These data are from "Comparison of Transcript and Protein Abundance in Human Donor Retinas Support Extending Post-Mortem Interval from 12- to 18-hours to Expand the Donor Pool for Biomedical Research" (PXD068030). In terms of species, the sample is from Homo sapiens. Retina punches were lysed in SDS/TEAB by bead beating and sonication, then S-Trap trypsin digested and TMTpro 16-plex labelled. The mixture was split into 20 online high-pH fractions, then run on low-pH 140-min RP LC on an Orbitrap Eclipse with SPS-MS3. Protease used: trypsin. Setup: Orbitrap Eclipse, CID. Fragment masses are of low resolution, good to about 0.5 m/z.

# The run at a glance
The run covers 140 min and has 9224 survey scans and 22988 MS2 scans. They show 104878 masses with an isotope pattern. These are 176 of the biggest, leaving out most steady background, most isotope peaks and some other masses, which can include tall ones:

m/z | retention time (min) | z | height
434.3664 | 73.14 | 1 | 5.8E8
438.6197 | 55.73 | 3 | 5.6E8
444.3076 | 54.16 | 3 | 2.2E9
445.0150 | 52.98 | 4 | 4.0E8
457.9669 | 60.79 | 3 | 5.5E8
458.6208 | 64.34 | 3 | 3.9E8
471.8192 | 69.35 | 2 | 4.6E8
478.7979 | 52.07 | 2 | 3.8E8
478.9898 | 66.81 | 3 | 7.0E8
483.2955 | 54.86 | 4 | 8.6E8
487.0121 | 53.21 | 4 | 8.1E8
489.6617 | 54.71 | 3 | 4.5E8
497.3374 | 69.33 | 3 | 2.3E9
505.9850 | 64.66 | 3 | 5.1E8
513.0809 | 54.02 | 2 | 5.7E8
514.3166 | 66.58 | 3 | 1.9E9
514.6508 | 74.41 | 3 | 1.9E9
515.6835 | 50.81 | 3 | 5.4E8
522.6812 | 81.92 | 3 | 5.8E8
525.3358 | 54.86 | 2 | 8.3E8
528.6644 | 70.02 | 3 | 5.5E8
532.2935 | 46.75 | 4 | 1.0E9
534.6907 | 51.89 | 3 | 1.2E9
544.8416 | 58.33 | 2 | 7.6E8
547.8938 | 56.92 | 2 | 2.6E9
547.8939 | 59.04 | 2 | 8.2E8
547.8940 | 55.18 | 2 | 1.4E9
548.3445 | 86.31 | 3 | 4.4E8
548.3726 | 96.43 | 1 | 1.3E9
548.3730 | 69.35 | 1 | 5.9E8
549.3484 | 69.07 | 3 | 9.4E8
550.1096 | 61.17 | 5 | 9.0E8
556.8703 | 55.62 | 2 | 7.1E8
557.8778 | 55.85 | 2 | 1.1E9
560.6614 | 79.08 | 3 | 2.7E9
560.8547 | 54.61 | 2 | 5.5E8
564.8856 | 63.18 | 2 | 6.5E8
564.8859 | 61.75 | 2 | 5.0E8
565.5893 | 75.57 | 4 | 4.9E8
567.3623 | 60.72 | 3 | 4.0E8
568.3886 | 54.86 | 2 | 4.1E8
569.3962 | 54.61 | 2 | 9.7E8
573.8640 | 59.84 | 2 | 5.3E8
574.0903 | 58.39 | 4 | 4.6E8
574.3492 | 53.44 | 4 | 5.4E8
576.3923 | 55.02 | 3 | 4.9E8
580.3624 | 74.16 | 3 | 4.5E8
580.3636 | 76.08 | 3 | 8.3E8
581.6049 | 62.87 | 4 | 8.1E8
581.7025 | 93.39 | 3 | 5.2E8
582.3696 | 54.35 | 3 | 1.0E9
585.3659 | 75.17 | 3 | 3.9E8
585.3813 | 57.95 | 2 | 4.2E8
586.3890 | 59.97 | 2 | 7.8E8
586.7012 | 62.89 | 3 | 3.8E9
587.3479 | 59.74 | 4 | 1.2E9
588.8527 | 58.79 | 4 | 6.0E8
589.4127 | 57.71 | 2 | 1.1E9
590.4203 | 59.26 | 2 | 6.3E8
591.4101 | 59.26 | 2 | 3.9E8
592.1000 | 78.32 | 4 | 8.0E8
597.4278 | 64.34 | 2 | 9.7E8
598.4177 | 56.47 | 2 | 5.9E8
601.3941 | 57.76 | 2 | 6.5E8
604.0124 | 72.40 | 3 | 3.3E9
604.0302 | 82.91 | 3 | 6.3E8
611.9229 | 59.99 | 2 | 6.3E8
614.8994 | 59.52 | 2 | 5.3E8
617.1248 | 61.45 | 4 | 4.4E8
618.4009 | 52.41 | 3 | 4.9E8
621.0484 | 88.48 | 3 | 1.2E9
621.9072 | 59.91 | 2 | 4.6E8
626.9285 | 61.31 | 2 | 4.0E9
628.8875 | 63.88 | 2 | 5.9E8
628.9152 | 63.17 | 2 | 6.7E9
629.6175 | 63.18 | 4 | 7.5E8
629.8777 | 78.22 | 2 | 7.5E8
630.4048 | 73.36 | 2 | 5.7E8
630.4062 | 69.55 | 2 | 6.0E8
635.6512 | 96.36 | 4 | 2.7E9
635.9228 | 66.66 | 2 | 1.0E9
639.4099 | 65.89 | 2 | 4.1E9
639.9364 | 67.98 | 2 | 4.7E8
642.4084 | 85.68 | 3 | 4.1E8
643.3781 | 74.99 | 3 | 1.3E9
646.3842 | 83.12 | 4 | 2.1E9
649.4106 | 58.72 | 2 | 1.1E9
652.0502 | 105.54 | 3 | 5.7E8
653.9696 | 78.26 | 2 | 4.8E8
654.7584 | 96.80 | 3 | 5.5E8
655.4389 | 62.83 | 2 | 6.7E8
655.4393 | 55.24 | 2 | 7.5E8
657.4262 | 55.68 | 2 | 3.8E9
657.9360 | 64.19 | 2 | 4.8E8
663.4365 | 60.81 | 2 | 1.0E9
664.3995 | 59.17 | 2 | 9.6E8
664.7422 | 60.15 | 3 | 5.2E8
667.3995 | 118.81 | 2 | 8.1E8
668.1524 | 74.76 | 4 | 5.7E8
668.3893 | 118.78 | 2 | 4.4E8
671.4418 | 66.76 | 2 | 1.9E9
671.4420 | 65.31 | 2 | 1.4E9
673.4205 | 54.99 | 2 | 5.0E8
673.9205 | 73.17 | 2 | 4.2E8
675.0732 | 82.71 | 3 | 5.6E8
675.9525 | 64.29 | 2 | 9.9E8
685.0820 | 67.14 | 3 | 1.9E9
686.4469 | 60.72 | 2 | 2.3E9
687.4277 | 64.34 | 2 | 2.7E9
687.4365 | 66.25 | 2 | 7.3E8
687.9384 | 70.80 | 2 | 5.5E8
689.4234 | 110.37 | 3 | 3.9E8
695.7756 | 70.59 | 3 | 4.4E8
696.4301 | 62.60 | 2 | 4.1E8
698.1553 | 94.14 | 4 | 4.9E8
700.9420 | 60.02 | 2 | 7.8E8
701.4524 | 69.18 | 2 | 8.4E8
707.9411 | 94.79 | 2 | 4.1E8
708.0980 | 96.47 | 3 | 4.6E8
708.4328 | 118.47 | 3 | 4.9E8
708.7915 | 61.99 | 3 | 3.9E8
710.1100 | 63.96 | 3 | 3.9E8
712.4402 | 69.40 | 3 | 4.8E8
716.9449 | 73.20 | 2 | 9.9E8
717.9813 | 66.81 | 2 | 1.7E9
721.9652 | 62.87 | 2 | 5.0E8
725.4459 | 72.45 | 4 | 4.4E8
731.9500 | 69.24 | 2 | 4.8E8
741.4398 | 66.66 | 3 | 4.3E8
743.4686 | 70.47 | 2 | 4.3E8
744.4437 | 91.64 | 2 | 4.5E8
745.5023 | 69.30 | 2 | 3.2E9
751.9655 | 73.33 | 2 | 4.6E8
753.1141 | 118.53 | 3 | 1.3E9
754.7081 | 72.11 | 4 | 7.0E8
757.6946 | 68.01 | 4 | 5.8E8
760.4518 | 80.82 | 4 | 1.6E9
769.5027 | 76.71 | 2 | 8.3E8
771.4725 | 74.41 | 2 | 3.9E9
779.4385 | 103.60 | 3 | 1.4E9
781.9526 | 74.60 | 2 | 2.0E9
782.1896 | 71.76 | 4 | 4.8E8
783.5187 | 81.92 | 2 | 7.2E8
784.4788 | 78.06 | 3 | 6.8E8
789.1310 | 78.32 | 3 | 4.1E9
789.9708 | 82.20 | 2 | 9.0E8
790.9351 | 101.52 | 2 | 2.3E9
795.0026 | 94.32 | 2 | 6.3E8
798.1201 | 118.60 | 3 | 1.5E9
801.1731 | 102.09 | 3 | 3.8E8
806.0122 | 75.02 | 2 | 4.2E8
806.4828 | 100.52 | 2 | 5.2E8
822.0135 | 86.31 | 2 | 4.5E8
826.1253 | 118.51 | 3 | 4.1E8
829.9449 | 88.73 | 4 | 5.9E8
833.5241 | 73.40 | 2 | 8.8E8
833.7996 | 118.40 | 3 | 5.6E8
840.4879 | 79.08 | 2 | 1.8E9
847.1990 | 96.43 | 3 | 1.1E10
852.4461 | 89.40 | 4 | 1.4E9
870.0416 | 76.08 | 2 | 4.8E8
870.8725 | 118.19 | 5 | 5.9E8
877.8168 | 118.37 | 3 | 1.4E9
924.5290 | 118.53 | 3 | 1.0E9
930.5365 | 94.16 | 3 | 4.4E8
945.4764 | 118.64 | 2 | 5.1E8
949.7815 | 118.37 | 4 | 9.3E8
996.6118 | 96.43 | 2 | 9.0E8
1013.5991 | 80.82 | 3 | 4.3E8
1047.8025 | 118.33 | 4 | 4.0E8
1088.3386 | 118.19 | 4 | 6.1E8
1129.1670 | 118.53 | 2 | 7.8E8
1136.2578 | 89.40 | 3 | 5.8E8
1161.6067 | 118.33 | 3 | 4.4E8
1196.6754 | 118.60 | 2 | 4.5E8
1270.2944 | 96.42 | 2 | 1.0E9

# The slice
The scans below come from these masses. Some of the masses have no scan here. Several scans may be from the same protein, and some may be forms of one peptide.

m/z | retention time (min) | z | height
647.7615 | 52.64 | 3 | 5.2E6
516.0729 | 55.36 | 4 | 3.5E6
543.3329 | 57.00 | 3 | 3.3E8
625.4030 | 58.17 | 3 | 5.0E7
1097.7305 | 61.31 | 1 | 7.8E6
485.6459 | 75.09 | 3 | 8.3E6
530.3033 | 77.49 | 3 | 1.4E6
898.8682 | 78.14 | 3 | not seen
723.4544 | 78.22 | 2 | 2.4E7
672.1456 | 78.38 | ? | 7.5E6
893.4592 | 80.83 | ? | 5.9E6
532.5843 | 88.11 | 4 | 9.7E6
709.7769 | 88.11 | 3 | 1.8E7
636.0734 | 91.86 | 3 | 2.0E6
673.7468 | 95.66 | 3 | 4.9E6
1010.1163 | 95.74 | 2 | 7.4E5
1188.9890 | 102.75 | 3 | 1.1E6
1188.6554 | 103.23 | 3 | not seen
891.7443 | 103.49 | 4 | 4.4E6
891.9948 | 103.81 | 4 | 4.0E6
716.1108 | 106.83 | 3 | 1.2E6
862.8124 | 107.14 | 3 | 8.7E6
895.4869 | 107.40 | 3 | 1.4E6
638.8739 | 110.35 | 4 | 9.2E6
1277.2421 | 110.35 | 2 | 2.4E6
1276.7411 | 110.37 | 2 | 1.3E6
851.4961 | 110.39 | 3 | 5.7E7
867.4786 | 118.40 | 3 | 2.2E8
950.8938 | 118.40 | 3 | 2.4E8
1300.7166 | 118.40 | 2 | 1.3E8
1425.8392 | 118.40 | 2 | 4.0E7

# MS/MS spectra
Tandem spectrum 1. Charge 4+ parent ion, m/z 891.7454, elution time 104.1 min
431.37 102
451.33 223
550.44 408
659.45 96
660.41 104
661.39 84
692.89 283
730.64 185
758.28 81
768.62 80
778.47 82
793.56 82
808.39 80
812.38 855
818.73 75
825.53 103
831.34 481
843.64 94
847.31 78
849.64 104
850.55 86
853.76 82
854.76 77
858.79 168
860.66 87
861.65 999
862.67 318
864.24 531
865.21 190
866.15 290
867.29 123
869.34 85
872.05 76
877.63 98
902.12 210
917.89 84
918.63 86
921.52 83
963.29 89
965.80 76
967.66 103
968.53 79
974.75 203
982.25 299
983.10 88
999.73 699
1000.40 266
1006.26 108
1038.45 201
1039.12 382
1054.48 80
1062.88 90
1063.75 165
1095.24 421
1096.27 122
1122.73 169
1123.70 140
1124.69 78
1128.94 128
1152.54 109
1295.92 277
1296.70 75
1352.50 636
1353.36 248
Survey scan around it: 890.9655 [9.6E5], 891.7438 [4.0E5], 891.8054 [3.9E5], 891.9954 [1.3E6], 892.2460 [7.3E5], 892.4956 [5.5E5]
Peak assignments: y5^2+ (431.37), y1 (451.33), y2 (550.44), b4 (660.41), b12^2+ (818.73), y5-H2O (843.64), y5 (861.65), y5 isotope (862.67), y21-H2O^3+ (872.05), b14^2+ (917.89), y6 (974.75), b15^2+ (982.25), b16^2+ (1038.45), y26^3+ (1063.75), b17^2+ (1095.24), b18^2+ (1152.54), b21^2+ (1295.92), b22^2+ (1352.50)
Peptide call: (+304.21)-ALGNIC(+57.02)YDSHSLQAQLINMGVIPTLVK(+304.21)
Posterior probability: 0.99
Runners-up: none
Source protein: a variant or close relative of Rap1 GTPase-GDP dissociation stimulator 1 (RAP1GDS1, P52306)

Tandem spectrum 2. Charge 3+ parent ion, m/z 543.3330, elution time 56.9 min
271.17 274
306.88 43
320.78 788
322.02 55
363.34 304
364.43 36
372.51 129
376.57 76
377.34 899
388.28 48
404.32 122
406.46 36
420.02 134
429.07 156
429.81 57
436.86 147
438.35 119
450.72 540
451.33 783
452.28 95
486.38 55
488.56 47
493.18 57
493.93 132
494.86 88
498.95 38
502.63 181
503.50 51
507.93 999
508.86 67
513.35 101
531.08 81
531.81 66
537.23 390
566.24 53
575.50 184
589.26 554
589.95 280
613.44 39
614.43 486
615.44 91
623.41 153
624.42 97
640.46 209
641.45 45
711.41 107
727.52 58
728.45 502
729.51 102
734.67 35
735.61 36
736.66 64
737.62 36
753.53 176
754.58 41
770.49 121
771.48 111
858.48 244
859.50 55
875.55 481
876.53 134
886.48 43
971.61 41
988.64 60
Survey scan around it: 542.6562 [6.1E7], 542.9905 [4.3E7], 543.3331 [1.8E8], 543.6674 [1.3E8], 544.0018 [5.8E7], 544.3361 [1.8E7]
Peak assignments: b2^2+ (271.17), b3^2+ (320.78), b4^2+ (377.34), b1 (404.32), y4^2+ (438.35), b5^2+ (450.72), y1 (451.33), y1 isotope (452.28), b6^2+ (507.93), a2 (513.35), b7^2+ (589.26), y2 (614.43), y2 isotope (615.44), b3 (640.46), b3 isotope (641.45), y3-NH3 (711.41), y3 (728.45), y3 isotope (729.51), b4-H2O (735.61), b4 (753.53), b4 isotope (754.58), y4-NH3 (858.48), y4-NH3 isotope (859.50), y4 (875.55), y4 isotope (876.53), y5-NH3 (971.61), y5 (988.64)
Peptide call: (+304.21)-VHVIFNYK(+304.21)
Posterior probability: 0.99
Runners-up: none
Source protein: Calreticulin (CALR, P27797)

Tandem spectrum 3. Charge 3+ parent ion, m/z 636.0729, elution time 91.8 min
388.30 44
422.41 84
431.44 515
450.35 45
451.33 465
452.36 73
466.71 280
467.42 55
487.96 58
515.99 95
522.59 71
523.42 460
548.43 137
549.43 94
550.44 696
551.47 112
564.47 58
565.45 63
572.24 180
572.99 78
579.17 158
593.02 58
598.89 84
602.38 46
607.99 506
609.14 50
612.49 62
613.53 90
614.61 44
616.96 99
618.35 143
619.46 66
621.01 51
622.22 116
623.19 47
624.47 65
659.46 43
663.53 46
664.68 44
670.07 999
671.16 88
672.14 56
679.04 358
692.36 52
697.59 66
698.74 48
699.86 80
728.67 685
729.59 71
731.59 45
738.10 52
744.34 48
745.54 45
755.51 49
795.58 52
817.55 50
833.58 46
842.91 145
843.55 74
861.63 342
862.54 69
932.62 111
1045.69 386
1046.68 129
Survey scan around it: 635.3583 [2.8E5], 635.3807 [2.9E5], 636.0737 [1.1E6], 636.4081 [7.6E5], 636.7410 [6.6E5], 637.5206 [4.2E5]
Against scan 1, this peptide measures about 1657.76 Da lighter. The peaks in common include scan 1's y1, y2, y5 and y5^2+. Moved by the same mass, divided by the ion's charge: that scan's b21^2+ to 466.71 (b6^2+ here), b22^2+ to 523.42 (b7^2+ here).
Peak assignments: y5^2+ (431.44), y1 (451.33), y1 isotope (452.36), b6^2+ (466.71), y6^2+ (487.96), b7^2+ (523.42), y2 (550.44), y2 isotope (551.47), b8^2+ (572.24), b9-H2O^2+ (613.53), y3 (663.53), b10-H2O^2+ (670.07), b10^2+ (679.04), b11^2+ (728.67), b5 (833.58), y5 (861.63), y5 isotope (862.54), b6 (932.62), b7 (1045.69), b7 isotope (1046.68)
Peptide call: (+304.21)-LINMGVIPTLVK(+304.21)
Posterior probability: 0.99
Runners-up: none
Source protein: Rap1 GTPase-GDP dissociation stimulator 1 (RAP1GDS1, P52306)

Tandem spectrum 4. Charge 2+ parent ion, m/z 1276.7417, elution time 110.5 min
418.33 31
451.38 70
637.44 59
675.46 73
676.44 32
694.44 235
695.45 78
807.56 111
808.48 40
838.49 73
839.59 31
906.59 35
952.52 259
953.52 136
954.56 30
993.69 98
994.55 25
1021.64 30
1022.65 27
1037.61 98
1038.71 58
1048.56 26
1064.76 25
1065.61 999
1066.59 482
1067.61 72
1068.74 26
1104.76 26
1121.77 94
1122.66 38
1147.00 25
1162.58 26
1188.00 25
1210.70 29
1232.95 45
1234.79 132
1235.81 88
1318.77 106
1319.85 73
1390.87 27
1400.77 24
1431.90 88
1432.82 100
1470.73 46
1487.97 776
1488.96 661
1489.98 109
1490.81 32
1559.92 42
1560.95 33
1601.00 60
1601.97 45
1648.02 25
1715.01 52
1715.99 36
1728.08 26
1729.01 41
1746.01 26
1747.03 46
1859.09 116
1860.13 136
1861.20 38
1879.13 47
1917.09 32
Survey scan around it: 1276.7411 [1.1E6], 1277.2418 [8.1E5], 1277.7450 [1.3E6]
Peak assignments: b1 (418.33), y1 (451.38), y2 (637.44), b3 (675.46), y3 (694.44), y3 isotope (695.45), y4 (807.56), y4 isotope (808.48), b4 (838.49), b4 isotope (839.59), y5 (906.59), b5 (952.52), b5 isotope (953.52), y6 (993.69), y6 isotope (994.55), a6 (1037.61), b6-NH3 (1048.56), b6 (1065.61), b6 isotope (1066.59), y7-NH3 (1104.76), y7 (1121.77), y7 isotope (1122.66), b7 (1162.58), y8 (1234.79), y8 isotope (1235.81), b9 (1318.77), b9 isotope (1319.85), y10 (1390.87), b10 (1431.90), y11 (1487.97), y11 isotope (1488.96), b11 (1559.92), b11 isotope (1560.95), y12 (1601.00), y12 isotope (1601.97), y13 (1715.01), y13 isotope (1715.99), b13-H2O (1728.08), b13-NH3 (1729.01), b13 (1746.01), b14 (1859.09)
Peptide call: (+304.21)-LQEYNIPGVIQSVIGWK(+304.21)
Posterior probability: 0.99
Runners-up: none
Source protein: Phosphatidate cytidylyltransferase 2 (CDS2, O95674)

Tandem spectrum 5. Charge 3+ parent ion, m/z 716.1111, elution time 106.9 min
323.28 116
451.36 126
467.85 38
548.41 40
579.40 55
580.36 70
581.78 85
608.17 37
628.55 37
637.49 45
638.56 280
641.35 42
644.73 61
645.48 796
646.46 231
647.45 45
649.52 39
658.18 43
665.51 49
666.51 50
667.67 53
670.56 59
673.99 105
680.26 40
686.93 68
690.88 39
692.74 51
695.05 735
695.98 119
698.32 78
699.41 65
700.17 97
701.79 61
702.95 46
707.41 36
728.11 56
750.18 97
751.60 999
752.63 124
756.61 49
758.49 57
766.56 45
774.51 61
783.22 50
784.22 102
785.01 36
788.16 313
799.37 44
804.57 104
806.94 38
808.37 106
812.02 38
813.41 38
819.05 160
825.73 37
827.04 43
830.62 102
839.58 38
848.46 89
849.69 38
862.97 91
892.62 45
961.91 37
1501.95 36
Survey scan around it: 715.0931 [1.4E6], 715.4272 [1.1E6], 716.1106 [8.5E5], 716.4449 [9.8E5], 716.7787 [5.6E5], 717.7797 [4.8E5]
Peak assignments: y3^2+ (323.28), y1 (451.36), y2 (548.41), b9^2+ (581.78), b10^2+ (638.56), y3 (645.48), y10^2+ (686.93), b11^2+ (695.05), y4 (758.49), b5 (774.51), b14-H2O^2+ (839.58), b14^2+ (848.46), b12 (1501.95)
Peptide call: (+304.21)-DLLGASGLMLLLPPK(+304.21)
Posterior probability: 0.99
Runners-up: none
Source protein: Germinal-center associated nuclear protein (MCM3AP, O60318)

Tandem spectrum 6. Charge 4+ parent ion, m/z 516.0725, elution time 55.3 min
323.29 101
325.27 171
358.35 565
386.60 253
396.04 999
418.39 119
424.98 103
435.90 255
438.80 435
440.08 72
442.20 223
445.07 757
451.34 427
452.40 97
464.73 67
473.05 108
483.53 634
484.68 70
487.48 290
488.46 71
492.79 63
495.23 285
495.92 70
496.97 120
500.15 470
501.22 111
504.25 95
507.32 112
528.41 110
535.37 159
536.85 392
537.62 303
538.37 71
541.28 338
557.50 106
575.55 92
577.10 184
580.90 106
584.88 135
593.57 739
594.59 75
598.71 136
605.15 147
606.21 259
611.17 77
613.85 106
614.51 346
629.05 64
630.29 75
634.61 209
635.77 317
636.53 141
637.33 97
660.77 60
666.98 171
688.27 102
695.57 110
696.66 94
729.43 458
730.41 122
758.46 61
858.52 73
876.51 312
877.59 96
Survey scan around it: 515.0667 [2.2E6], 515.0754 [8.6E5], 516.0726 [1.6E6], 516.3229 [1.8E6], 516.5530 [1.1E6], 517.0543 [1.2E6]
Compared with scan 2, the neutral mass is about 433.28 Da heavier. The peaks in common include scan 2's y1, y2 and y4^2+. Moved by the same mass, divided by the ion's charge: that scan's b2^2+ to 487.48 (b3^2+ here), b4^2+ to 593.57 (b5^2+ here), b5^2+ to 666.98 (b6^2+ here).
Peak assignments: b4^3+ (358.35), b5^3+ (396.04), y4^2+ (438.80), b6^3+ (445.07), y1 (451.34), y1 isotope (452.40), b7^3+ (483.53), b3^2+ (487.48), y5^2+ (495.23), b4^2+ (536.85), b5^2+ (593.57), y2 (614.51), b6^2+ (666.98), y3 (729.43), y3 isotope (730.41), y4 (876.51), y4 isotope (877.59)
Peptide call: (+304.21)-K(+304.21)VHVIFN(+0.98)YK(+304.21)
Posterior probability: 0.99
Runners-up: none
Source protein: Calreticulin (CALR, P27797)

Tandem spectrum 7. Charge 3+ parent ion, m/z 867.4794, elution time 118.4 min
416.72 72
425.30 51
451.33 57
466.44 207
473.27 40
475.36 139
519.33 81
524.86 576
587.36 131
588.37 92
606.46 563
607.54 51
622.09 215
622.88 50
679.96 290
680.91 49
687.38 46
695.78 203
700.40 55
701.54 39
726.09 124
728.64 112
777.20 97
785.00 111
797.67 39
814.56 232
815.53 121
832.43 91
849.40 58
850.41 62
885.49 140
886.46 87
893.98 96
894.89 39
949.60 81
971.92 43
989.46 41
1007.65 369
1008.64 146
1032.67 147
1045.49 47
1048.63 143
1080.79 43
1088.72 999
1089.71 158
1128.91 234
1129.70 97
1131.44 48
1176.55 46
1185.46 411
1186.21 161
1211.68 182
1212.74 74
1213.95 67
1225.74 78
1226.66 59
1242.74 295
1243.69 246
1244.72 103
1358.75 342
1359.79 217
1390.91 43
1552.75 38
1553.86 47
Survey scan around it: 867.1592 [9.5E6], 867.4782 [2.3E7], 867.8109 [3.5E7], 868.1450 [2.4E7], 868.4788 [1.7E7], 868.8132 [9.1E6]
Peak assignments: y4 (473.27), b6^2+ (475.36), b2 (519.33), b7^2+ (524.86), y5 (587.36), b8^2+ (606.46), y11^2+ (622.09), b9^2+ (679.96), y12^2+ (695.78), y6 (700.40), b10^2+ (728.64), y13^2+ (777.20), b11^2+ (785.00), y7 (814.56), y7 isotope (815.53), b5-H2O (832.43), b12-H2O^2+ (849.40), b5 (850.41), y8 (885.49), y8 isotope (886.46), b13^2+ (893.98), b6 (949.60), b15^2+ (1007.65), y9 (1032.67), b7 (1048.63), b17^2+ (1128.91), b18^2+ (1185.46), b8 (1211.68), b8 isotope (1212.74), y11-NH3 (1225.74), y11-NH3 isotope (1226.66), y11 (1242.74), y11 isotope (1243.69), b9 (1358.75), b9 isotope (1359.79), y13 (1552.75)
Peptide call: (+304.21)-DVPFSVVYFPLFANLNQLGR
Posterior probability: 0.99
Runners-up: none
Source protein: Mitochondrial glutamate carrier 1 (SLC25A22, Q9H936)

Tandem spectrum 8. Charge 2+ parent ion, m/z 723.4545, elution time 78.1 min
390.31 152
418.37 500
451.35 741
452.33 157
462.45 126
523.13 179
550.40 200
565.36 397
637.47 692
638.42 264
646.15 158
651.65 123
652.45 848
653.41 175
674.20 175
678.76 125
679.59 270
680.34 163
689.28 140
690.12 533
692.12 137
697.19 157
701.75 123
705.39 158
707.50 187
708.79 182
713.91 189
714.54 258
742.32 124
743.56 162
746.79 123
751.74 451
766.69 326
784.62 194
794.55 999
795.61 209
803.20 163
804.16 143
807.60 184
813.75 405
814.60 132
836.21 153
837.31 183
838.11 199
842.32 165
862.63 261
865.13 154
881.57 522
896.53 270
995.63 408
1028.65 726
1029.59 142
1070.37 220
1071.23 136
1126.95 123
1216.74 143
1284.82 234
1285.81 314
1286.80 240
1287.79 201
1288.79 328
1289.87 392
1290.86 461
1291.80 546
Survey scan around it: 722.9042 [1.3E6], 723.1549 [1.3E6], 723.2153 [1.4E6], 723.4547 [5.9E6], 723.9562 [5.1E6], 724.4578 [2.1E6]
Peak assignments: a1 (390.31), b1 (418.37), y1 (451.35), y1 isotope (452.33), y2 (550.40), b2 (565.36), b3 (652.45), b3 isotope (653.41), prec-H2O^2+ (714.54), y4 (794.55), y4 isotope (795.61), y5 (881.57), b5 (896.53), b6 (995.63), y6 (1028.65), y6 isotope (1029.59)
Peptide call: (+304.21)-LFSPFVK(+304.21)
Posterior probability: 0.99
Runners-up: none
Source protein: Retinol dehydrogenase 12 (RDH12, Q96NR8)

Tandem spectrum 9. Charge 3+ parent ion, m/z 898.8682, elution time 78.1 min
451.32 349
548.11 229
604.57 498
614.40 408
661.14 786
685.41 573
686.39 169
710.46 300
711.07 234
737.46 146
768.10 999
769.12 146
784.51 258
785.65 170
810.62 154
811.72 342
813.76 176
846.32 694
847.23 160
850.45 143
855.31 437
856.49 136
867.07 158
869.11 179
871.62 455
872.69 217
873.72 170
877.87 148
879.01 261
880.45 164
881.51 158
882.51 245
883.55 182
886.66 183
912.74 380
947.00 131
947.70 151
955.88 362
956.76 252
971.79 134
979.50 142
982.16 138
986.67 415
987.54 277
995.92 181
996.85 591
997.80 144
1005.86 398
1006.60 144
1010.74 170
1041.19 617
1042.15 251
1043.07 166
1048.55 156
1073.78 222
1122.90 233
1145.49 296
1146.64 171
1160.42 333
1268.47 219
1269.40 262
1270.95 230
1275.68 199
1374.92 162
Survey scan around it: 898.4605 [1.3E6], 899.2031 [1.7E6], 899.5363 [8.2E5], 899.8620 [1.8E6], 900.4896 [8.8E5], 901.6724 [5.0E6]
Peak assignments: y1 (451.32), b4^2+ (548.11), b5^2+ (604.57), y2 (614.40), b6^2+ (661.14), y3 (685.41), y3 isotope (686.39), b7^2+ (710.46), b1 (737.46), b8^2+ (768.10), y4 (784.51), y4 isotope (785.65), b9^2+ (811.72), b10^2+ (855.31), y5 (871.62), y5 isotope (872.69), b11^2+ (912.74), b3 (947.70), b12^2+ (955.88), y15^2+ (979.50), y6 (986.67), y6 isotope (987.54), b13^2+ (1005.86), b14^2+ (1041.19), b15^2+ (1122.90), y9 (1275.68)
Peptide call: (+304.21)-K(+304.21)PLFIIVDSSN(+0.98)SVAYK(+304.21)
Posterior probability: 0.98
Runners-up: none
Source protein: Protein SCAI (SCAI, Q8N9R8)

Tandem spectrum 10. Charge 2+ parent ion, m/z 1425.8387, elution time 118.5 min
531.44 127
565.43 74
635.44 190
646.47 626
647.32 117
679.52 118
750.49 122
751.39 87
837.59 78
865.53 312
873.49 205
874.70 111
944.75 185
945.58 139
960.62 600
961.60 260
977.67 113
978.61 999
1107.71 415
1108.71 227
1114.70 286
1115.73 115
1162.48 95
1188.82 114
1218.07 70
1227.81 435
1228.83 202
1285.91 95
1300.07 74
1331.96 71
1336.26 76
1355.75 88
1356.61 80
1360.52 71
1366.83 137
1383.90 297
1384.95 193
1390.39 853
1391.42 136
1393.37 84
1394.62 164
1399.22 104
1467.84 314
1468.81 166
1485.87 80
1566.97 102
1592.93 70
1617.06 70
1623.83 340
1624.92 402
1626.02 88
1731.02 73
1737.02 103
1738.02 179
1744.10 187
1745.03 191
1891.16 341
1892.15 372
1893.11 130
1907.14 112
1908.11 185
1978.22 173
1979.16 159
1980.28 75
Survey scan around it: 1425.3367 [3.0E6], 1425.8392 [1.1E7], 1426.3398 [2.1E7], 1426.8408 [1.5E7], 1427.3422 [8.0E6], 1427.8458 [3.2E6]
Peak assignments: b2 (531.44), y3 (635.44), b3 (646.47), b3 isotope (647.32), y4 (750.49), b6 (873.49), b7 (944.75), b7 isotope (945.58), y6 (960.62), y6 isotope (961.60), y7 (1107.71), y7 isotope (1108.71), b9 (1114.70), b9 isotope (1115.73), y8-H2O (1188.82), b10 (1227.81), b10 isotope (1228.83), y9 (1366.83), b12 (1383.90), b12 isotope (1384.95), y10 (1467.84), y10 isotope (1468.81), y11 (1566.97), a14 (1617.06), y12 (1623.83), y12 isotope (1624.92), y13 (1737.02), b15 (1744.10), b15 isotope (1745.03), b16 (1891.16), b16 isotope (1892.15), y15 (1907.14), y16 (1978.22), y16 isotope (1979.16)
Peptide call: (+304.21)-LIN(+0.98)GGIAGLIGVTC(+57.02)VFPIDLAK(+304.21)
Posterior probability: 0.98
Runners-up: none
Source protein: Mitochondrial glutamate carrier 1 (SLC25A22, Q9H936)

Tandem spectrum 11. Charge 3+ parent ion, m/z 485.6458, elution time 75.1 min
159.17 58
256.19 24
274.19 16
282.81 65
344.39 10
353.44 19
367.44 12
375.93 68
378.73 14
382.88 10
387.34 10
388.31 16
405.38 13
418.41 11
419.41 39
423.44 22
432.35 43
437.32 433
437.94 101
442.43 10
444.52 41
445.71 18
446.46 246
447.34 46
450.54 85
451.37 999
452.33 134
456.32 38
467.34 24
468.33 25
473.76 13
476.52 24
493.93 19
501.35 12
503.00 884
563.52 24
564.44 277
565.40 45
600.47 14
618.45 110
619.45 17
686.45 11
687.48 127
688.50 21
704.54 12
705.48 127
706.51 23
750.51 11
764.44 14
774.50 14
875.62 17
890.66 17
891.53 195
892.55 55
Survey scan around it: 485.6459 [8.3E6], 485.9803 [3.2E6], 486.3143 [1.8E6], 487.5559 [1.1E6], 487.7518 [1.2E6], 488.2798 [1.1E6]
Peak assignments: imm. W (159.17), y2^2+ (282.81), y3^2+ (375.93), y4^2+ (419.41), b5-H2O^2+ (437.32), b5^2+ (446.46), y1 (451.37), y1 isotope (452.33), b6^2+ (503.00), y2 (564.44), y2 isotope (565.40), b3 (618.45), b3 isotope (619.45), b4-H2O (687.48), b4-H2O isotope (688.50), b4 (705.48), b4 isotope (706.51), b5 (891.53), b5 isotope (892.55)
Peptide call: (+304.21)-LTVSWLK(+304.21)
Posterior probability: 0.50
Runners-up: (+304.21)-ITVSWLK(+304.21), probability 0.50
Source protein: Neurofascin (NFASC, O94856)

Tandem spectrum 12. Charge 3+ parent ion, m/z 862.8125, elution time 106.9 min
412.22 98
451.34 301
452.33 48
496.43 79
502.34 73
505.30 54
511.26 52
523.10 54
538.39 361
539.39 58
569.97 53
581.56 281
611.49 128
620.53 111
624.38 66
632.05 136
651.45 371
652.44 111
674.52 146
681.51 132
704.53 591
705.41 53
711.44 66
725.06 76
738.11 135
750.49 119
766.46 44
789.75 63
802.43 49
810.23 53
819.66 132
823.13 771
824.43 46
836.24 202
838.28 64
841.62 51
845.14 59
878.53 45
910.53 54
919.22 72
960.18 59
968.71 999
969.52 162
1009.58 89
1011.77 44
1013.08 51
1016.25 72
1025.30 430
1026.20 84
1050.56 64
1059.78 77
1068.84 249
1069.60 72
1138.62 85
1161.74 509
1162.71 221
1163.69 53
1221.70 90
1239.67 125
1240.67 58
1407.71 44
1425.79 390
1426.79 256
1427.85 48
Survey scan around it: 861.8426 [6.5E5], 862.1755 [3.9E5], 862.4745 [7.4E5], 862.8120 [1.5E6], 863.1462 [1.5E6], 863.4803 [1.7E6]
Peak assignments: b5^2+ (412.22), y1 (451.34), y1 isotope (452.33), y2 (538.39), y2 isotope (539.39), b8^2+ (569.97), y7^2+ (581.56), b9-H2O^2+ (611.49), b9^2+ (620.53), y3 (651.45), y3 isotope (652.44), y8^2+ (674.52), b10-H2O^2+ (704.53), y9^2+ (725.06), y4 (750.49), b4 (766.46), y10^2+ (789.75), y5 (878.53), b6 (910.53), b13^2+ (919.22), b14^2+ (968.71), b7 (1009.58), b15-H2O^2+ (1016.25), b15^2+ (1025.30), b16^2+ (1068.84), b8 (1138.62), y7 (1161.74), y7 isotope (1162.71), b9-H2O (1221.70), b9 (1239.67), b9 isotope (1240.67), b10-H2O (1407.71), b10 (1425.79), b10 isotope (1426.79)
Peptide call: (+304.21)-NSLFGSVETWPWQVLSK(+304.21)
Posterior probability: 0.99
Runners-up: none
Source protein: Heme-binding protein 1 (HEBP1, Q9NRV9)

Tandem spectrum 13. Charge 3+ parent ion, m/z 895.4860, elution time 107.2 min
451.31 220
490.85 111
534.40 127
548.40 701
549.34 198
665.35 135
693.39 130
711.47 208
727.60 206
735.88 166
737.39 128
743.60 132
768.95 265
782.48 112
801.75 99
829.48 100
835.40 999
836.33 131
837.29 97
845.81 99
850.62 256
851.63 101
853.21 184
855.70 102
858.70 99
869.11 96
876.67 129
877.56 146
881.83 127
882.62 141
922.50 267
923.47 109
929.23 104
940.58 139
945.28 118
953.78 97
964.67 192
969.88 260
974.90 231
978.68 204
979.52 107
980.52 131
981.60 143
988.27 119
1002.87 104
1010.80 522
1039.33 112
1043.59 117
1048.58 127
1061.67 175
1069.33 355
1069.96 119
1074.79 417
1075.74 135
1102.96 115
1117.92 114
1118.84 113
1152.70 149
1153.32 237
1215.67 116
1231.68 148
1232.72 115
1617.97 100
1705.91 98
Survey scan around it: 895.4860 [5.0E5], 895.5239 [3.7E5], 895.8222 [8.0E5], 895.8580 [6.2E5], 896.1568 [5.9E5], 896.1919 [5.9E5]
Peak assignments: y1 (451.31), y6^2+ (490.85), y7^2+ (534.40), y2 (548.40), y2 isotope (549.34), y3 (711.47), y10^2+ (727.60), b6 (737.39), y4 (782.48), b15^2+ (853.21), b8 (922.50), b8 isotope (923.47), y15^2+ (974.90), b18-H2O^2+ (978.68), y6 (980.52), y16^2+ (1048.58), b19^2+ (1069.33), b20^2+ (1117.92), y18-H2O^2+ (1152.70), b11 (1231.68), b11 isotope (1232.72), b14 (1617.97)
Peptide call: NFTNLFGQPLVC(+57.02)LLSPTAYPK(+304.21)
Posterior probability: 0.99
Runners-up: none
Source protein: Protein SCAI (SCAI, Q8N9R8)

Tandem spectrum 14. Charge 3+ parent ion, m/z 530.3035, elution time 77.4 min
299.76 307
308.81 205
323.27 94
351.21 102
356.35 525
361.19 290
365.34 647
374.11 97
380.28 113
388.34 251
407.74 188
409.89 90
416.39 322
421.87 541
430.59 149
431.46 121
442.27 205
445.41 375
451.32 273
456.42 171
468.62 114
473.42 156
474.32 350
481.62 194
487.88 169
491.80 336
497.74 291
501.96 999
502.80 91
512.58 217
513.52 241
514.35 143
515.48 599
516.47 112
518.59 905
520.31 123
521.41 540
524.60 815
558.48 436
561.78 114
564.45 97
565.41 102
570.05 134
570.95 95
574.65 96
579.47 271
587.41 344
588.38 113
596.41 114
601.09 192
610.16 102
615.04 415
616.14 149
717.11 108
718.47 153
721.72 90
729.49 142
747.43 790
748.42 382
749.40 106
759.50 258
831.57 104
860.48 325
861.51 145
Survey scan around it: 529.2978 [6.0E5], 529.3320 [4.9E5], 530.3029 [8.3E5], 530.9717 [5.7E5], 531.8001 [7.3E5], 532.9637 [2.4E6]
Peak assignments: b3^2+ (308.81), y2 (361.19), b4^2+ (365.34), b5^2+ (421.87), b1 (442.27), y3 (474.32), b6^2+ (501.96), prec-H2O^3+ (524.60), b7^2+ (558.48), y4 (587.41), b8^2+ (615.04), b4 (729.49), y5 (747.43), y5 isotope (748.42), y6 (860.48), y6 isotope (861.51)
Peptide call: (+304.21)-HSSLLC(+57.02)LLWR
Posterior probability: 0.99
Runners-up: none
Source protein: Retinol dehydrogenase 12 (RDH12, Q96NR8)

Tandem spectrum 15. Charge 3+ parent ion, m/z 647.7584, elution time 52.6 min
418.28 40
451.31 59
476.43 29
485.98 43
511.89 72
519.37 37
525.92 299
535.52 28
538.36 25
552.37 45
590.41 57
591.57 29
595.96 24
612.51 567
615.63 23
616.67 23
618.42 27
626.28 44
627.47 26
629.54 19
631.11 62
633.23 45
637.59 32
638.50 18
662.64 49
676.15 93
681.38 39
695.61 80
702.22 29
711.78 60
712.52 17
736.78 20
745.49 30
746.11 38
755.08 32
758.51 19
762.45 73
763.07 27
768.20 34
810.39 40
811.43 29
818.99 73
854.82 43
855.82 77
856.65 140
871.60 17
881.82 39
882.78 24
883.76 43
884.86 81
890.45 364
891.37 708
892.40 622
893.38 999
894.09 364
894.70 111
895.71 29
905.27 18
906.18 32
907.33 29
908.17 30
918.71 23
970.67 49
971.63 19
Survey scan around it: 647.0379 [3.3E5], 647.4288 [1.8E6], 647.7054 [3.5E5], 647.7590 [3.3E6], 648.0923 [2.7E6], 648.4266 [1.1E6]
Peak assignments: b1 (418.28), y1 (451.31), b2 (519.37), b4^2+ (525.92), y2 (552.37), a3 (590.41), b3 (618.42), y3 (681.38), b7^2+ (695.61), y5 (891.37)
Peptide call: (+304.21)-LTVK(+304.21)PIETK(+304.21)
Posterior probability: 0.98
Runners-up: none
Source protein: PSME3-interacting protein (PSME3IP1, Q9GZU8)

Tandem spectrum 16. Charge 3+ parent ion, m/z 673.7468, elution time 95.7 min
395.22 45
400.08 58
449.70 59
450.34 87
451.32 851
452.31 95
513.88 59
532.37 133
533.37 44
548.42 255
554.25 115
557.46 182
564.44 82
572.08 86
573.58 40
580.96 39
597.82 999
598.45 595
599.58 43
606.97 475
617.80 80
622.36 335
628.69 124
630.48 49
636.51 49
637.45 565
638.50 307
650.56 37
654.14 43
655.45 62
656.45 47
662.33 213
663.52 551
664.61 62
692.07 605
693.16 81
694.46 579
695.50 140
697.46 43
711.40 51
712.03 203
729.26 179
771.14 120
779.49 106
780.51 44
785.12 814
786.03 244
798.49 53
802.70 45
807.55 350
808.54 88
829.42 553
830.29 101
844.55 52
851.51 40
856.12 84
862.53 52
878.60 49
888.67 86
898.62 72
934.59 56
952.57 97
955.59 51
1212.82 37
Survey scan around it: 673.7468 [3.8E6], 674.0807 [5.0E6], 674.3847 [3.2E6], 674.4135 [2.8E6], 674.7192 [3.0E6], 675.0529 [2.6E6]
Against scan 4, this peptide measures about 533.25 Da lighter. The peaks in common include scan 4's y1, y2, y3 and y4. Moved by the same mass: that scan's b6 to 532.37 (b2 here), b10 to 898.62 (b6 here), b13 to 1212.82 (b9 here).
Peak assignments: y1 (451.32), y1 isotope (452.31), b7^2+ (513.88), b2 (532.37), b2 isotope (533.37), b8-H2O^2+ (548.42), b8^2+ (557.46), b9-H2O^2+ (597.82), b9^2+ (606.97), y8^2+ (617.80), y2 (637.45), y2 isotope (638.50), b10^2+ (663.52), b11^2+ (692.07), y3 (694.46), y3 isotope (695.50), b12^2+ (785.12), y4 (807.55), y4 isotope (808.54), y5-H2O (888.67), b6 (898.62), b9 (1212.82)
Peptide call: (+304.21)-NIPGVIQSVIGWK(+304.21)
Posterior probability: 0.99
Runners-up: none
Source protein: Phosphatidate cytidylyltransferase 2 (CDS2, O95674)

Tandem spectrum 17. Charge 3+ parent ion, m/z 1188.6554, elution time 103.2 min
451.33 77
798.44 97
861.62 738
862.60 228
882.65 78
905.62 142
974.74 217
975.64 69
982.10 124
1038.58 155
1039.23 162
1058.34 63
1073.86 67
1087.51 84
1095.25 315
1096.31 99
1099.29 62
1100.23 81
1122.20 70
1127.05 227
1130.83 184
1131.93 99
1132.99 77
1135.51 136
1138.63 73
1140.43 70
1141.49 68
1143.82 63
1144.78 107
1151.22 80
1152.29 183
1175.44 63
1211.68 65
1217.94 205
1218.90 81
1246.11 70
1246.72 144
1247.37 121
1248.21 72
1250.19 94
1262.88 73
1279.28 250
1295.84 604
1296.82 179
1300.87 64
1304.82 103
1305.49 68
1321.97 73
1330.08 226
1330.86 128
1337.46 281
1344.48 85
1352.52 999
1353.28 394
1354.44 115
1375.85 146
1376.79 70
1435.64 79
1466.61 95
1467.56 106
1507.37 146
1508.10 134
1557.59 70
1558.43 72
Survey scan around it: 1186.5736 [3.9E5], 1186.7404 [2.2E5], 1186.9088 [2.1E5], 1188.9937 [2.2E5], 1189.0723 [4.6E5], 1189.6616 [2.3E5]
The same neutral mass as scan 1, in a different charge state. Recurring here: scan 1's b16^2+, b17^2+, b18^2+, b21^2+, b22^2+, y1, y5 and y6.
Peak assignments: y1 (451.33), y5 (861.62), y5 isotope (862.60), b13^2+ (882.65), a6 (905.62), y6 (974.74), y6 isotope (975.64), b15^2+ (982.10), b16^2+ (1038.58), y7 (1073.86), b17^2+ (1095.25), y8 (1130.83), y8 isotope (1131.93), b18^2+ (1152.29), b8 (1211.68), b19^2+ (1217.94), b20^2+ (1246.11), b21^2+ (1295.84), b22^2+ (1352.52), y10 (1375.85), y10 isotope (1376.79), b10 (1435.64), b25^2+ (1508.10), b26^2+ (1557.59)
Peptide call: (+304.21)-ALGNIC(+57.02)YDSHSLQAQLINMGVIPTLVK(+304.21)
Posterior probability: 0.99
Runners-up: none
Source protein: a variant or close relative of Rap1 GTPase-GDP dissociation stimulator 1 (RAP1GDS1, P52306)

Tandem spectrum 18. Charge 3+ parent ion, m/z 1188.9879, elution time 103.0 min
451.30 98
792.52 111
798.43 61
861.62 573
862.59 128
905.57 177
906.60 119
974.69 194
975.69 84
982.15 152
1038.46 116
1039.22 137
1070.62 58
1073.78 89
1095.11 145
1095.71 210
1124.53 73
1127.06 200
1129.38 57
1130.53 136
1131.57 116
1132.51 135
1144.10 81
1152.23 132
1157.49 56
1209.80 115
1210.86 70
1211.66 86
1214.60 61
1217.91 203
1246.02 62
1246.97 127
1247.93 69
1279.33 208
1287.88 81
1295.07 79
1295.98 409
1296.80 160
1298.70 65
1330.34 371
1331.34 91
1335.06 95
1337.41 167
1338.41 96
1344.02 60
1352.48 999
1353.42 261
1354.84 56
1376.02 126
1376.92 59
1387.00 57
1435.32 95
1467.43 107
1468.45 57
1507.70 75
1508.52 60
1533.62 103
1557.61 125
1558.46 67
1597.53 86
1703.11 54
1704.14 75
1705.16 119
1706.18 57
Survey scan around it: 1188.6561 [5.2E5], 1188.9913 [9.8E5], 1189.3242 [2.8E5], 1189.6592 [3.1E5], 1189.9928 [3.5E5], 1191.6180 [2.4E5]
Peak assignments: y1 (451.30), y5 (861.62), y5 isotope (862.59), a6 (905.57), y6 (974.69), y6 isotope (975.69), b15^2+ (982.15), b16^2+ (1038.46), y7 (1073.78), b17^2+ (1095.11), y8 (1130.53), y8 isotope (1131.57), b8 (1211.66), b20^2+ (1246.97), b21^2+ (1295.98), b9 (1298.70), b22^2+ (1352.48)
Peptide call: (+304.21)-ALGNIC(+57.02)YDSHSLQAQLIN(+0.98)MGVIPTLVK(+304.21)
Posterior probability: 0.40
Runners-up: (+304.21)-ALGNIC(+57.02)YDSHSLQAQLINMGVIPTLVK(+304.21) isolated at M+1, probability 0.35; (+304.21)-ALGNIC(+57.02)YDSHSLQ(+0.98)AQLINMGVIPTLVK(+304.21), probability 0.10; (+304.21)-ALGNIC(+57.02)YDSHSLQAQ(+0.98)LINMGVIPTLVK(+304.21), probability 0.10
Source protein: a variant or close relative of Rap1 GTPase-GDP dissociation stimulator 1 (RAP1GDS1, P52306)

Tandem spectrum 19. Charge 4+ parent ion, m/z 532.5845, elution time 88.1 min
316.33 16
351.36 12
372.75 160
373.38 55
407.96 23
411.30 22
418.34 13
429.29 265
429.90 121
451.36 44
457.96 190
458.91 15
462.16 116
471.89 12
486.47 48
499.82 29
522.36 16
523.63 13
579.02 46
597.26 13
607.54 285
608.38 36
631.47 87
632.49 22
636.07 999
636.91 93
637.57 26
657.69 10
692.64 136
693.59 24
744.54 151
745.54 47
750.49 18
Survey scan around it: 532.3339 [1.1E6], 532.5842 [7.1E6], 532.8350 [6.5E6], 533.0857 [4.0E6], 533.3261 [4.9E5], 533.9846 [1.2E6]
Peak assignments: b5^2+ (372.75), y4^2+ (407.96), b6^2+ (429.29), y1 (451.36), b7^2+ (457.96), y10^3+ (462.16), b8^2+ (486.47), y11^3+ (499.82), y7^2+ (579.02), y8^2+ (607.54), b4 (631.47), b4 isotope (632.49), y9^2+ (636.07), y10^2+ (692.64), b5 (744.54), b5 isotope (745.54)
Peptide call: (+304.21)-LAAAILGGVDQIHIK(+304.21)
Posterior probability: 0.99
Runners-up: none
Source protein: RNA 2'-O-methyltransferase FBLL1 (FBLL1, A6NHQ2) (or a close relative)

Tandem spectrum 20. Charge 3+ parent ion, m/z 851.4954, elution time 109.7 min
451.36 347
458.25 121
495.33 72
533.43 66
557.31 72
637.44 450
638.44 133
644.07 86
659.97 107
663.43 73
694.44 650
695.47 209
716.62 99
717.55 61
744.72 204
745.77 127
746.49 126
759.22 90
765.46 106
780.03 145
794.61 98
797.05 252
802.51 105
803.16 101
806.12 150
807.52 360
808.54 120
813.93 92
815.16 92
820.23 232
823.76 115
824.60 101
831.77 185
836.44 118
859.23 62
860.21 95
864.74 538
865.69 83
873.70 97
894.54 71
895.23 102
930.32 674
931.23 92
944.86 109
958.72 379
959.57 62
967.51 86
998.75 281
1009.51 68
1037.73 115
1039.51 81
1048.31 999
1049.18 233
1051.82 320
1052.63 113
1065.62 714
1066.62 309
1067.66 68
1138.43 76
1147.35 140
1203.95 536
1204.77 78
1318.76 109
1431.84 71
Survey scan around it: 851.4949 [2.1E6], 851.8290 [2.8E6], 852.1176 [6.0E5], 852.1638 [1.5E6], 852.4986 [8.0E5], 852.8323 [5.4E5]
The same neutral mass as scan 4, in a different charge state. Shared peaks include that scan's b6, b9, b10, y1, y2, y3 and y4.
Peak assignments: y1 (451.36), b6^2+ (533.43), y2 (637.44), y2 isotope (638.44), b9^2+ (659.97), y3 (694.44), y3 isotope (695.47), b10^2+ (716.62), y11^2+ (744.72), y4 (807.52), y4 isotope (808.54), b12-H2O^2+ (815.16), b13-H2O^2+ (864.74), b13^2+ (873.70), b14^2+ (930.32), b15^2+ (958.72), b16^2+ (1051.82), b6 (1065.62), b6 isotope (1066.62), b9 (1318.76), b10 (1431.84)
Peptide call: (+304.21)-LQEYNIPGVIQSVIGWK(+304.21)
Posterior probability: 0.99
Runners-up: none
Source protein: Phosphatidate cytidylyltransferase 2 (CDS2, O95674)

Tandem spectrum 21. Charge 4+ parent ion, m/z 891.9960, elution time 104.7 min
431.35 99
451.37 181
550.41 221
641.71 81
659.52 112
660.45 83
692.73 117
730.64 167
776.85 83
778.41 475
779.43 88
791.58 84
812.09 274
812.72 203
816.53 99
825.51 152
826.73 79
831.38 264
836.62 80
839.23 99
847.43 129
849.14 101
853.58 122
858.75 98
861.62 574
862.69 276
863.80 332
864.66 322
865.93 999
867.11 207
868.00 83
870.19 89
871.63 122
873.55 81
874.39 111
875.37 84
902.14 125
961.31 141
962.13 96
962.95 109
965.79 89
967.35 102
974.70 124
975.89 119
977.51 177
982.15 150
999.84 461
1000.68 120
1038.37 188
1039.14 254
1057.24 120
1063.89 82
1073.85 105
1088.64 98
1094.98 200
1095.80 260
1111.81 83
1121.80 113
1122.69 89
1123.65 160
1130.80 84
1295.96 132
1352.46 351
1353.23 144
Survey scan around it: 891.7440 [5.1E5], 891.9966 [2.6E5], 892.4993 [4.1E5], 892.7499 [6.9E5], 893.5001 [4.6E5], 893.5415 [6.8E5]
Peak assignments: y5^2+ (431.35), y1 (451.37), y2 (550.41), y5 (861.62), y5 isotope (862.69), y13^2+ (865.93), y6 (974.70), b15^2+ (982.15), y26^3+ (1063.89), y7 (1073.85), b17^2+ (1094.98), y8 (1130.80), b21^2+ (1295.96), b22^2+ (1352.46)
Peptide call: (+304.21)-ALGNIC(+57.02)YDSHSLQAQLINMGVIPTLVK(+304.21) isolated at M+1
Posterior probability: 0.90
Runners-up: none
Source protein: a variant or close relative of Rap1 GTPase-GDP dissociation stimulator 1 (RAP1GDS1, P52306)

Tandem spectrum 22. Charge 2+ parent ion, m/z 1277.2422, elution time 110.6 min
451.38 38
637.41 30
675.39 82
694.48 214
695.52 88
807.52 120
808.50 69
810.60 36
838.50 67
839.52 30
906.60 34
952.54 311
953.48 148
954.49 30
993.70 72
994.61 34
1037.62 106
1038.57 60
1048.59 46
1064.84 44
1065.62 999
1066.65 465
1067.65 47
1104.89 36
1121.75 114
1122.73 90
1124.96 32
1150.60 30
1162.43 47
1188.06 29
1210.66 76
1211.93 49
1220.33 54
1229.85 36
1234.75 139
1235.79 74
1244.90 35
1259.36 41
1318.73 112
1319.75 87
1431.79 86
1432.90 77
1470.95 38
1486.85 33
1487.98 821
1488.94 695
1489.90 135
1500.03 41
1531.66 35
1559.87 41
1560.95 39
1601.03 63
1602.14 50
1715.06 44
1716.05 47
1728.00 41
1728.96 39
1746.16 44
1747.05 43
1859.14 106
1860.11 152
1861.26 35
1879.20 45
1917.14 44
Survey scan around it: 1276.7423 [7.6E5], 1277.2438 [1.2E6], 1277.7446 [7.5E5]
Peak assignments: y1 (451.38), y2 (637.41), b3 (675.39), y3 (694.48), y3 isotope (695.52), y4 (807.52), y4 isotope (808.50), a4 (810.60), b4 (838.50), b4 isotope (839.52), y5 (906.60), b5 (952.54), b5 isotope (953.48), y6 (993.70), y6 isotope (994.61), a6 (1037.62), b6-NH3 (1048.59), b6 (1065.62), b6 isotope (1066.65), y7 (1121.75), y7 isotope (1122.73), y8 (1234.75), y8 isotope (1235.79), b9 (1318.73), b9 isotope (1319.75), b10 (1431.79), b10 isotope (1432.90), y11-NH3 (1470.95), y11 (1487.98), y11 isotope (1488.94), b11 (1559.87), b11 isotope (1560.95), y12 (1601.03), y12 isotope (1602.14), y13 (1715.06), y13 isotope (1716.05), b13-H2O (1728.00), b14 (1859.14), y14-H2O (1860.11), y14-H2O isotope (1861.26)
Peptide call: (+304.21)-LQEYNIPGVIQSVIGWK(+304.21) isolated at M+1
Posterior probability: 0.98
Runners-up: none
Source protein: Phosphatidate cytidylyltransferase 2 (CDS2, O95674)

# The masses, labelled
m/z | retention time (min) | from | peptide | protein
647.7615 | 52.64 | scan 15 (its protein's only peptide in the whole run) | (+304.21)-LTVK(+304.21)PIETK(+304.21) | PSME3IP1 (rests on one peptide)
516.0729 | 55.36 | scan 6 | (+304.21)-K(+304.21)VHVIFN(+0.98)YK(+304.21) | CALR
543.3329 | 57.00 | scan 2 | (+304.21)-VHVIFNYK(+304.21) | CALR
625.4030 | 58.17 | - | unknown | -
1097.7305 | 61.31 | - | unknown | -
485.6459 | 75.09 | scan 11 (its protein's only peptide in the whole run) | (+304.21)-LTVSWLK(+304.21) (I or L uncertain) | NFASC (rests on one peptide)
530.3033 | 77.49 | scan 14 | (+304.21)-HSSLLC(+57.02)LLWR | RDH12
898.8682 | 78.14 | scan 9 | (+304.21)-K(+304.21)PLFIIVDSSN(+0.98)SVAYK(+304.21) | SCAI
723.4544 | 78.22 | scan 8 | (+304.21)-LFSPFVK(+304.21) | RDH12
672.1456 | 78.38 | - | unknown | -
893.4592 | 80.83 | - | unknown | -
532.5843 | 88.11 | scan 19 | (+304.21)-LAAAILGGVDQIHIK(+304.21) | FBLL1 (or a close relative)
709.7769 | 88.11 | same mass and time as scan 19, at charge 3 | (+304.21)-LAAAILGGVDQIHIK(+304.21) | FBLL1 (or a close relative)
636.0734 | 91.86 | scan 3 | (+304.21)-LINMGVIPTLVK(+304.21) | RAP1GDS1
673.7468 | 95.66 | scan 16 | (+304.21)-NIPGVIQSVIGWK(+304.21) | CDS2
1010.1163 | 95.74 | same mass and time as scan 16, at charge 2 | (+304.21)-NIPGVIQSVIGWK(+304.21) | CDS2
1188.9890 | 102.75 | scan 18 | (+304.21)-ALGNIC(+57.02)YDSHSLQAQLIN(+0.98)MGVIPTLVK(+304.21) (modification uncertain) | a variant or close relative of RAP1GDS1
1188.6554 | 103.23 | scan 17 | (+304.21)-ALGNIC(+57.02)YDSHSLQAQLINMGVIPTLVK(+304.21) | a variant or close relative of RAP1GDS1
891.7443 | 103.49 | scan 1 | (+304.21)-ALGNIC(+57.02)YDSHSLQAQLINMGVIPTLVK(+304.21) | a variant or close relative of RAP1GDS1
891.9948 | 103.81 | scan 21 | (+304.21)-ALGNIC(+57.02)YDSHSLQAQLINMGVIPTLVK(+304.21) isolated at M+1 | a variant or close relative of RAP1GDS1
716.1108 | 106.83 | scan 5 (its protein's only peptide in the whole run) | (+304.21)-DLLGASGLMLLLPPK(+304.21) | MCM3AP (rests on one peptide)
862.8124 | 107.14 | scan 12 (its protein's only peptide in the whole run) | (+304.21)-NSLFGSVETWPWQVLSK(+304.21) | HEBP1 (rests on one peptide)
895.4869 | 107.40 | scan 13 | NFTNLFGQPLVC(+57.02)LLSPTAYPK(+304.21) | SCAI
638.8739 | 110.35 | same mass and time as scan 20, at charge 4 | (+304.21)-LQEYNIPGVIQSVIGWK(+304.21) | CDS2
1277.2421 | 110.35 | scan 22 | (+304.21)-LQEYNIPGVIQSVIGWK(+304.21) isolated at M+1 | CDS2
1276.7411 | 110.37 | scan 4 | (+304.21)-LQEYNIPGVIQSVIGWK(+304.21) | CDS2
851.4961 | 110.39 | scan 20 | (+304.21)-LQEYNIPGVIQSVIGWK(+304.21) | CDS2
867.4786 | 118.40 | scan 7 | (+304.21)-DVPFSVVYFPLFANLNQLGR | SLC25A22
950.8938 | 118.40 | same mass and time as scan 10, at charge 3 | (+304.21)-LIN(+0.98)GGIAGLIGVTC(+57.02)VFPIDLAK(+304.21) | SLC25A22
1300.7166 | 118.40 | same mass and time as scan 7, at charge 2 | (+304.21)-DVPFSVVYFPLFANLNQLGR | SLC25A22
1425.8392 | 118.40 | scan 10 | (+304.21)-LIN(+0.98)GGIAGLIGVTC(+57.02)VFPIDLAK(+304.21) | SLC25A22

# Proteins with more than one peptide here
- Scans 1, 3, 17, 18 and 21: 2 peptides of Rap1 GTPase-GDP dissociation stimulator 1 (RAP1GDS1, P52306) or of its close relatives.
- Scans 2 and 6: 2 peptides of Calreticulin (CALR, P27797). These scans cover residues 143-151 of its 417 residues.
- Scans 4, 16, 20 and 22: 2 peptides of Phosphatidate cytidylyltransferase 2 (CDS2, O95674). These scans cover residues 312-328 of its 445 residues.
- Scans 7 and 10: 2 peptides of Mitochondrial glutamate carrier 1 (SLC25A22, Q9H936). These scans cover residues 12-33 and 197-216 of its 323 residues.
- Scans 8 and 14: 2 peptides of Retinol dehydrogenase 12 (RDH12, Q96NR8). These scans cover residues 240-256 of its 316 residues.
- Scans 9 and 13: 2 peptides of Protein SCAI (SCAI, Q8N9R8). These scans cover residues 427-463 of its 606 residues.